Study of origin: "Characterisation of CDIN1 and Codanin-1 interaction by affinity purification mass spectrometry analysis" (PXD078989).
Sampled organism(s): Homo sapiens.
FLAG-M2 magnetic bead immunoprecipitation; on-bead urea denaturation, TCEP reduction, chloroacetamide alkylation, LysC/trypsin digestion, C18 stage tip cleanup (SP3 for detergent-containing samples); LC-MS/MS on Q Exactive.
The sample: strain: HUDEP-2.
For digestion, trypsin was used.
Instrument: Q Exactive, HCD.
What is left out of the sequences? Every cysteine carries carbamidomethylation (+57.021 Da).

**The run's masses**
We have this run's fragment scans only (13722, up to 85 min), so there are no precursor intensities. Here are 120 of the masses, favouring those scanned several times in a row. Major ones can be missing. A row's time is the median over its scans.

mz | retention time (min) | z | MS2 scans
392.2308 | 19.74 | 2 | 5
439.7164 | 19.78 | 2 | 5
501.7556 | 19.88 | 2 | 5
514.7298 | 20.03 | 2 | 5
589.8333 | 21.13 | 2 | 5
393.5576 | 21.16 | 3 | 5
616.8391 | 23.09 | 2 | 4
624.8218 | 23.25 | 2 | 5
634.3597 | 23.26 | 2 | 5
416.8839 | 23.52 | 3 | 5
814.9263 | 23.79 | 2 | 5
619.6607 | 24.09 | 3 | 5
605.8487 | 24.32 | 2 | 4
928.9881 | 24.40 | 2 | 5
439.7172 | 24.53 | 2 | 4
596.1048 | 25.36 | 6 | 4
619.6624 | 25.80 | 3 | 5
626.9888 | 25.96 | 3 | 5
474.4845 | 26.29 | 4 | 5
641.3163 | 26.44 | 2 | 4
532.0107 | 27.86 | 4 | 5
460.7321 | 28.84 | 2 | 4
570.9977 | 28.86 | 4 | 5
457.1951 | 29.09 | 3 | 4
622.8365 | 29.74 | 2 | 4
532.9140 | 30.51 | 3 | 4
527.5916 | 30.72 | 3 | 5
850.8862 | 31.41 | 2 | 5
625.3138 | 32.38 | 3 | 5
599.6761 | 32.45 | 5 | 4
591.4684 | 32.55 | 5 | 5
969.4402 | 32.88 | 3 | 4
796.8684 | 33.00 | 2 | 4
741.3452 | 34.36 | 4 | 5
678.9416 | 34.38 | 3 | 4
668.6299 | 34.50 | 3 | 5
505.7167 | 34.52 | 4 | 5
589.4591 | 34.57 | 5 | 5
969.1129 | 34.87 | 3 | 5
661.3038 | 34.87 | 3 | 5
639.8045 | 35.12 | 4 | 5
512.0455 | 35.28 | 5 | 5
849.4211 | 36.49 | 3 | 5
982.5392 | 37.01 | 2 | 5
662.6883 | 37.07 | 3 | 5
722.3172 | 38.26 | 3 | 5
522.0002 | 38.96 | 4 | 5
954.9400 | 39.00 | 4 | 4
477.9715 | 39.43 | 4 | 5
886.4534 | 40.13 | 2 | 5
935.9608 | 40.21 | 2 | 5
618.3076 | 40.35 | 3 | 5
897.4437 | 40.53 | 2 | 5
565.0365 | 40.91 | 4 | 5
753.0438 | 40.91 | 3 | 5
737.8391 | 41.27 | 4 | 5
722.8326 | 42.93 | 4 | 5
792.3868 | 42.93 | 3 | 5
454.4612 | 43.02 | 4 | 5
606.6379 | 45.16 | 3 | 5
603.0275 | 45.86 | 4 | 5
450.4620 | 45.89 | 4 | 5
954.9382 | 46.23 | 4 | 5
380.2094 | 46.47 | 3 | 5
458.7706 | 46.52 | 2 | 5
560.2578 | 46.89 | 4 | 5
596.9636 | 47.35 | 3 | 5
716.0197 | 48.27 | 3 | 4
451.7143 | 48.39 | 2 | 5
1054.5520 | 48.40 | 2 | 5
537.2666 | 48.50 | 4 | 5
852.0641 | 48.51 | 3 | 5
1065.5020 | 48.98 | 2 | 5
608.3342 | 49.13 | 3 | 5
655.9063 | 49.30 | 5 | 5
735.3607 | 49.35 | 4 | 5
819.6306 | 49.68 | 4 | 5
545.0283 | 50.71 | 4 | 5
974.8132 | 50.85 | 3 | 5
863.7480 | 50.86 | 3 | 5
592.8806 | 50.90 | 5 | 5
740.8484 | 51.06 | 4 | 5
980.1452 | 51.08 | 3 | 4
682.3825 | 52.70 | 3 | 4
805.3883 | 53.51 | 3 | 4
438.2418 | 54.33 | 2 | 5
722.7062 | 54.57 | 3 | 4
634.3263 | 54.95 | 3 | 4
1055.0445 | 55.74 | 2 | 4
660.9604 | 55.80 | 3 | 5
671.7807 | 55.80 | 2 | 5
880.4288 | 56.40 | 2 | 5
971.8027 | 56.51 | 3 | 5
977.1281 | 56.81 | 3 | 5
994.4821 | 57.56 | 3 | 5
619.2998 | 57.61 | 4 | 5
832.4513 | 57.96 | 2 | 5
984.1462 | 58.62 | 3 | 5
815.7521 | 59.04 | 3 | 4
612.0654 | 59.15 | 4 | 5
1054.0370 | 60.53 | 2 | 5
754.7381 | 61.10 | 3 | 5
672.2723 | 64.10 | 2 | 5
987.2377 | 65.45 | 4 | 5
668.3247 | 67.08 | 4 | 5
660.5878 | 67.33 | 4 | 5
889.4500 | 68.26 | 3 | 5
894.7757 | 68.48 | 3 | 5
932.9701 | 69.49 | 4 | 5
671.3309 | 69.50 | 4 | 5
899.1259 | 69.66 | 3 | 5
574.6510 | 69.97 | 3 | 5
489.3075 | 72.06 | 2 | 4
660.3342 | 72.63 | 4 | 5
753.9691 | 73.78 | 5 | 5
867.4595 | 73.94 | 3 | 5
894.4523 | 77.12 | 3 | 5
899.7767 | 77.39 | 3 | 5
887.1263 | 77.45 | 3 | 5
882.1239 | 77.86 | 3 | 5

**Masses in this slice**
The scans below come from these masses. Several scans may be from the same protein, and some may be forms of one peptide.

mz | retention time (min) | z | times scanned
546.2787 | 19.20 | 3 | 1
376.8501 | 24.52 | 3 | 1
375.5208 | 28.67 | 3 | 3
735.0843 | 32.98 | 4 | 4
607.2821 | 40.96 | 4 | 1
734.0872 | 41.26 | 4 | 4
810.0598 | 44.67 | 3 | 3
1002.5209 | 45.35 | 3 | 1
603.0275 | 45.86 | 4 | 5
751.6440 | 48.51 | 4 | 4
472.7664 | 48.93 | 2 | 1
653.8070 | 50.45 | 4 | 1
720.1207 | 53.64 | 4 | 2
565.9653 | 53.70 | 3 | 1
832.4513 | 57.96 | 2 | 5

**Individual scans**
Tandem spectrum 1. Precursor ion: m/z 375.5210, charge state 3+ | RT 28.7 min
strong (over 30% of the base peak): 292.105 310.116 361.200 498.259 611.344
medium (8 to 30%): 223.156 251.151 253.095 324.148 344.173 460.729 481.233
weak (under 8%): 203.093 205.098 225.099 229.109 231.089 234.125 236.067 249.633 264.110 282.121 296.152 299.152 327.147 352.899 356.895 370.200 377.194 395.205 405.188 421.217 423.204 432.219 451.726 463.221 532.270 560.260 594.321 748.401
Ion assignments: [(361.20, "y2 +WR"), (498.26, "y3 +H"), (249.63, "y3++"), (611.34, "y4 +I"), (748.40, "y5 +H"), (432.22, "y6++ +D"), (460.73, "y7++ +G"), (205.10, "b2 +GF"), (344.17, "y2-NH3"), (481.23, "y3-NH3"), (594.32, "y4-NH3"), (451.73, "y7-H2O++"), (234.13, "a3"), (223.16, "int. HI-CO"), (225.10, "int. DH-CO"), (251.15, "int. HI"), (253.10, "int. DH"), (296.15, "int. HW-CO"), (310.12, "int. GDH"), (324.15, "int. HW"), (423.20, "int. GDHI")]
Best hit: GFGDHIHWR [99%]
Source protein: Thioredoxin domain-containing protein 12 (TXNDC12, O95881)

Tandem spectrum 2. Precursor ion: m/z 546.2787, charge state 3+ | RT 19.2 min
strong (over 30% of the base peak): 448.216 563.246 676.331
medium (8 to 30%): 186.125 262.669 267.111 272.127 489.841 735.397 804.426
Ion assignments: -
Best hit: STM[Oxidation]DKLEREKMPR [25%] / STMDKLEREKM[Oxidation]PR [20%] / something else [55%]
The fragments leave the site open.
Source protein: Phosphatidate phosphatase LPIN3 (LPIN3, Q9BQK8), if the peptide is right

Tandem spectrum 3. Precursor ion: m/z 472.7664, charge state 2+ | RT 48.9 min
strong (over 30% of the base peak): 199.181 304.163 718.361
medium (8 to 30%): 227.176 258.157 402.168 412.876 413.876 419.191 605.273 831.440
Ion assignments: [(304.16, "y2 +T[Formyl]R"), (419.19, "y3 +D"), (605.27, "y4 +W"), (718.36, "y5 +L"), (831.44, "y6 +L"), (227.18, "b2 +IL"), (402.17, "y3-NH3"), (199.18, "a2")]
Best hit: ILLWDT[Formyl]R [90%]
Source protein: Methylosome protein WDR77 (WDR77, Q9BQA1) (or a close relative)

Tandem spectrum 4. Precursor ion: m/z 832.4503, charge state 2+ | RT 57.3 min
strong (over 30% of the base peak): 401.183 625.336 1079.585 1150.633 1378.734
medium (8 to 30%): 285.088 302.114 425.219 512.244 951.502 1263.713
Ion assignments: [(425.22, "y3 +SYR"), (512.24, "y4 +S"), (625.34, "y5 +L"), (1079.59, "y9"), (1150.63, "y10 +A"), (1263.71, "y11 +L"), (1378.73, "y12 +D"), (401.18, "b3 +VWD"), (302.11, "int. WD")]
Best hit: VWDLAQQVVLSSYR [99%]
Source protein: Methylosome protein WDR77 (WDR77, Q9BQA1)

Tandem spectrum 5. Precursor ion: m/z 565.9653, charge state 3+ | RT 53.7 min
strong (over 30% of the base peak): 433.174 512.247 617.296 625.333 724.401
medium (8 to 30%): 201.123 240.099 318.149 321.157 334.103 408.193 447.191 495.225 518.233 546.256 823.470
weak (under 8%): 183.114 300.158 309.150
Against scan 4, the neutral mass is about 31.99 Da heavier. Shared peaks include that scan's y4 and y5. Moved by the same mass: that scan's b3 to 433.17.
Ion assignments: [(512.25, "y4"), (625.33, "y5 +L"), (724.40, "y6 +V"), (823.47, "y7 +V"), (318.15, "b2 +VW[Dioxidation]"), (433.17, "b3 +D"), (546.26, "b4 +L"), (617.30, "b5 +A"), (321.16, "y2-NH3"), (408.19, "y3-NH3"), (495.23, "y4-NH3"), (183.11, "int. LS-H2O"), (201.12, "int. LS"), (300.16, "int. DLA"), (334.10, "int. W[Dioxidation]D"), (447.19, "int. W[Dioxidation]DL")]
Best hit: VW[Dioxidation]DLAQQVVLSSYR [85%] / something else [15%]
Source protein: Methylosome protein WDR77 (WDR77, Q9BQA1)

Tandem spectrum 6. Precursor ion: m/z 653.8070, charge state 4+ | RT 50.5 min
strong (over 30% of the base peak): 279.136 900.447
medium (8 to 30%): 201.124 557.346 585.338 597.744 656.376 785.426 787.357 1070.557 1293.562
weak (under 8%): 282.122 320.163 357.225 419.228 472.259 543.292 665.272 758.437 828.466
Ion assignments: -
Best hit: none found

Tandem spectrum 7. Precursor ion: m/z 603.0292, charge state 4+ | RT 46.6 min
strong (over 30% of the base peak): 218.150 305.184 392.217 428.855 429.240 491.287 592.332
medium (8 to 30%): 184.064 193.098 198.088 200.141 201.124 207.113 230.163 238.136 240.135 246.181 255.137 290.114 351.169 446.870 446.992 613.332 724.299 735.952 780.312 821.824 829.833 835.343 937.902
Ion assignments: -
Best hit: no reliable match

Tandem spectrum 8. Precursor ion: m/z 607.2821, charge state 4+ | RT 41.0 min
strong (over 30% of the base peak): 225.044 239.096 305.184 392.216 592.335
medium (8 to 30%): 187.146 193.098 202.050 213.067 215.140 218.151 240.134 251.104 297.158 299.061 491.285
Ion assignments: [(218.15, "y2 +AK"), (305.18, "y3 +S"), (392.22, "y4 +S"), (491.29, "y5 +V"), (592.34, "y6 +T"), (187.15, "int. TL-CO"), (215.14, "int. TL")]
Best hit: VDYGTNYDYWGQGTTLTVSSAK [60%] / something else [40%]

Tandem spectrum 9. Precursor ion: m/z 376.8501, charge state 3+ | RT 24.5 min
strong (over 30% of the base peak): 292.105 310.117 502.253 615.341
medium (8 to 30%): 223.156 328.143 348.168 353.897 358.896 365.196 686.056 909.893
Ion assignments: [(365.20, "y2 +W[Trp->Kynurenin]R"), (502.25, "y3 +H"), (615.34, "y4 +I"), (348.17, "y2-NH3"), (310.12, "int. GDH"), (328.14, "int. HW[Trp->Kynurenin]")]
Best hit: GFGDHIHW[Trp->Kynurenin]R [40%] / something else [60%]
Source protein: Thioredoxin domain-containing protein 12 (TXNDC12, O95881), if the peptide is right

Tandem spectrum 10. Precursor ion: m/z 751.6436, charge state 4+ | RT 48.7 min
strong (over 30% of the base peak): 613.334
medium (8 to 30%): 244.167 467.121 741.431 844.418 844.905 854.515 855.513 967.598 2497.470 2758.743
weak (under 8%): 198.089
Ion assignments: [(613.33, "b8")]
Best hit: SAAGAAALALTVDLPPASSEARNSAFGFQGR [60%] / something else [40%]
Source protein: Tumor necrosis factor ligand superfamily member 9 (TNFSF9, P41273), if the peptide is right

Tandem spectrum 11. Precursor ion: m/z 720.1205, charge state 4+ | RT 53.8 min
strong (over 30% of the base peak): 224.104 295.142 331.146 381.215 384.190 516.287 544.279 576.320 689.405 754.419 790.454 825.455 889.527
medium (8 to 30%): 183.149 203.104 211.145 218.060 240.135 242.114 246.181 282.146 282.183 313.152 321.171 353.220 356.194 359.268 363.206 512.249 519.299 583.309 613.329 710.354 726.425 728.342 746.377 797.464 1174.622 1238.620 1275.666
Ion assignments: [(246.18, "y2 +VK"), (359.27, "y3 +L"), (519.30, "y4 +C"), (576.32, "y5 +G"), (689.41, "y6 +L"), (790.45, "y7 +T"), (889.53, "y8 +V"), (203.10, "b2 +TT"), (583.31, "b6"), (746.38, "b7 +Y"), (282.15, "b3-H2O"), (224.10, "int. PGS-H2O"), (242.11, "int. PGS"), (282.18, "int. PLA"), (313.15, "int. APGS"), (331.15, "int. LGC"), (381.22, "int. PPSV"), (384.19, "int. PGSAA"), (512.25, "int. PGSAAQ"), (544.28, "int. PPSVY")]
Best hit: TTPPSVYPLAPGSAAQTNSM[Oxidation]VTLGCLVK selected as M+1 [90%]

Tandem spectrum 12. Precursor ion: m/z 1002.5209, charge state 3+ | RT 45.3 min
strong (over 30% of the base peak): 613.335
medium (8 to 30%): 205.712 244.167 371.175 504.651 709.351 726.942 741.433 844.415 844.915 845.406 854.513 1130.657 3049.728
Ion assignments: [(613.34, "b8")]
Best hit: SAAGAAALALTVDLPPASSEARNSAFGFQGR selected as M+2 [45%] / SAAGAAALALTVDLPPASSEARN[Deamidated]SAFGFQGR selected as M+1 [10%] / LLGLRDWLASSAITLNIYCQNPPSM[Oxidation]R [5%] / something else [40%]
Source protein: Tumor necrosis factor ligand superfamily member 9 (TNFSF9, P41273), if the peptide is right

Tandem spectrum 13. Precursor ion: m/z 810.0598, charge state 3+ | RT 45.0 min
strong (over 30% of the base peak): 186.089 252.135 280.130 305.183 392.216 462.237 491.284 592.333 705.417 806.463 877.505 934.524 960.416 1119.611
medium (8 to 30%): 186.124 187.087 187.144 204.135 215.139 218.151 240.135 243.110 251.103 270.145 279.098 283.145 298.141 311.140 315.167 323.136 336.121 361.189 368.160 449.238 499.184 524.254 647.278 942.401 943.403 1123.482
Ion assignments: [(218.15, "y2 +AK"), (305.18, "y3 +S"), (392.22, "y4 +S"), (491.28, "y5 +V"), (592.33, "y6 +T"), (705.42, "y7 +L"), (806.46, "y8 +T"), (243.11, "int. GQG"), (336.12, "int. DYG")]
Best hit: VDYGTNYDYWGQGTTLTVSSAK selected as M+2 [80%] / VDYGTN[Deamidated]YDYWGQGTTLTVSSAK selected as M+1 [5%] / something else [15%]
Deamidation and a 13C precursor both add about 1 Da.

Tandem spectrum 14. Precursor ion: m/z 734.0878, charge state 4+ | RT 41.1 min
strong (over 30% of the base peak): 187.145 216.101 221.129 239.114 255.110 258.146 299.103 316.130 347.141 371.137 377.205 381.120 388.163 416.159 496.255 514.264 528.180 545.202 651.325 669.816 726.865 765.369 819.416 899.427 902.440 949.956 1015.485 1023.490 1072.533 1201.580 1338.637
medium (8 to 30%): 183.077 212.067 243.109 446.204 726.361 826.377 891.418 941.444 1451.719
Ion assignments: [(377.21, "y3 +TEK"), (514.26, "y4 +H"), (651.33, "y5 +H"), (765.37, "y6 +N"), (1072.53, "y9 +GLH"), (1201.58, "y10 +E"), (1338.64, "y11 +H"), (669.82, "y11++"), (1451.72, "y12 +L"), (726.36, "y12++"), (819.42, "y14++ +SV"), (899.43, "y15++ +C"), (949.96, "y16++ +T"), (1023.49, "y17++ +F"), (416.16, "b3 +[Formyl]-SNW"), (545.20, "b4 +E"), (258.15, "y2-H2O"), (496.26, "y4-H2O"), (941.44, "y16-NH3++"), (212.07, "b2-H2O"), (528.18, "b4-NH3"), (388.16, "a3"), (216.10, "int. NT"), (239.11, "int. HT"), (243.11, "int. AGN"), (316.13, "int. WE"), (347.14, "int. CSV"), (726.87, "y12++ 13C")]
Best hit: [Formyl]-SNWEAGNTFTCSVLHEGLHNHHTEK [85%] / something else [15%]

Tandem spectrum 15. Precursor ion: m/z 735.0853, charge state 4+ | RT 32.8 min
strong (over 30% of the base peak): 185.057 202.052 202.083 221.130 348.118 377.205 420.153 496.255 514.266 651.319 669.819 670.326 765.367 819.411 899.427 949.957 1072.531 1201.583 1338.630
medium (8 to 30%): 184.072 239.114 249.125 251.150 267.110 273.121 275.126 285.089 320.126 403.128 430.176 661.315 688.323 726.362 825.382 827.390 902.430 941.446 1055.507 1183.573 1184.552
Compared with scan 14, the neutral mass is about 3.99 Da heavier. The peaks in common include that scan's y9, y10, y11, y11++, y12++, y14++, y15++ and y16++. Moved by the same mass: that scan's b3 to 420.15.
Ion assignments: [(377.21, "y3 +TEK"), (514.27, "y4 +H"), (651.32, "y5 +H"), (765.37, "y6 +N"), (902.43, "y7 +H"), (1072.53, "y9 +GL"), (1201.58, "y10 +E"), (1338.63, "y11 +H"), (669.82, "y11++"), (726.36, "y12++ +L"), (819.41, "y14++ +SV"), (899.43, "y15++ +C"), (949.96, "y16++ +T"), (202.08, "b2 +SN"), (420.15, "b3 +W[Dioxidation]"), (496.26, "y4-H2O"), (249.13, "y4-NH3++"), (1055.51, "y9-NH3"), (1183.57, "y10-H2O"), (1184.55, "y10-NH3"), (661.32, "y11-NH3++"), (941.45, "y16-NH3++"), (184.07, "b2-H2O"), (185.06, "b2-NH3"), (403.13, "b3-NH3"), (239.11, "int. HT"), (251.15, "int. LH"), (267.11, "int. HE"), (273.12, "int. GNT"), (275.13, "int. HH"), (320.13, "int. W[Dioxidation]E-CO"), (348.12, "int. W[Dioxidation]E"), (670.33, "y11++ 13C")]
Best hit: SNW[Dioxidation]EAGNTFTCSVLHEGLHNHHTEK [90%]

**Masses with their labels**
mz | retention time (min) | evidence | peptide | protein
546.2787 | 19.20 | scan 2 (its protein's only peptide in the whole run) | STM[Oxidation]DKLEREKMPR (only a guess) | LPIN3, if the peptide is right (rests on one peptide)
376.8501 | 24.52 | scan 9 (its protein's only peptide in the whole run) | GFGDHIHW[Trp->Kynurenin]R (only a guess) | TXNDC12, if the peptide is right (rests on one peptide)
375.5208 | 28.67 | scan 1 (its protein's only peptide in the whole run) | GFGDHIHWR | TXNDC12 (rests on one peptide)
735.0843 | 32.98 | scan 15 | SNW[Dioxidation]EAGNTFTCSVLHEGLHNHHTEK | -
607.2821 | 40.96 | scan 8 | VDYGTNYDYWGQGTTLTVSSAK (uncertain) | -
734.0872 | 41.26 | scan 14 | [Formyl]-SNWEAGNTFTCSVLHEGLHNHHTEK | -
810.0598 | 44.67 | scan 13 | VDYGTNYDYWGQGTTLTVSSAK selected as M+2 (uncertain) | -
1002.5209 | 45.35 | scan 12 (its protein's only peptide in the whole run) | SAAGAAALALTVDLPPASSEARNSAFGFQGR selected as M+2 (only a guess) | TNFSF9, if the peptide is right (rests on one peptide)
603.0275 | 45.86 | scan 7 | unknown | -
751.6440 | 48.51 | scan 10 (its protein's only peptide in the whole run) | SAAGAAALALTVDLPPASSEARNSAFGFQGR (uncertain) | TNFSF9, if the peptide is right (rests on one peptide)
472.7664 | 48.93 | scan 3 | ILLWDT[Formyl]R | WDR77 (or a close relative)
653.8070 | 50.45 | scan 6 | unknown | -
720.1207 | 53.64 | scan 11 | TTPPSVYPLAPGSAAQTNSM[Oxidation]VTLGCLVK selected as M+1 | -
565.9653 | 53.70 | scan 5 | VW[Dioxidation]DLAQQVVLSSYR | WDR77
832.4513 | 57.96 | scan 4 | VWDLAQQVVLSSYR | WDR77

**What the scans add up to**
- Scans 3, 4 and 5: 2 peptides of Methylosome protein WDR77 (WDR77, Q9BQA1). These scans cover residues 151-164 and 192-198 of its 342 residues. 1 of the peptides could also come from a close relative.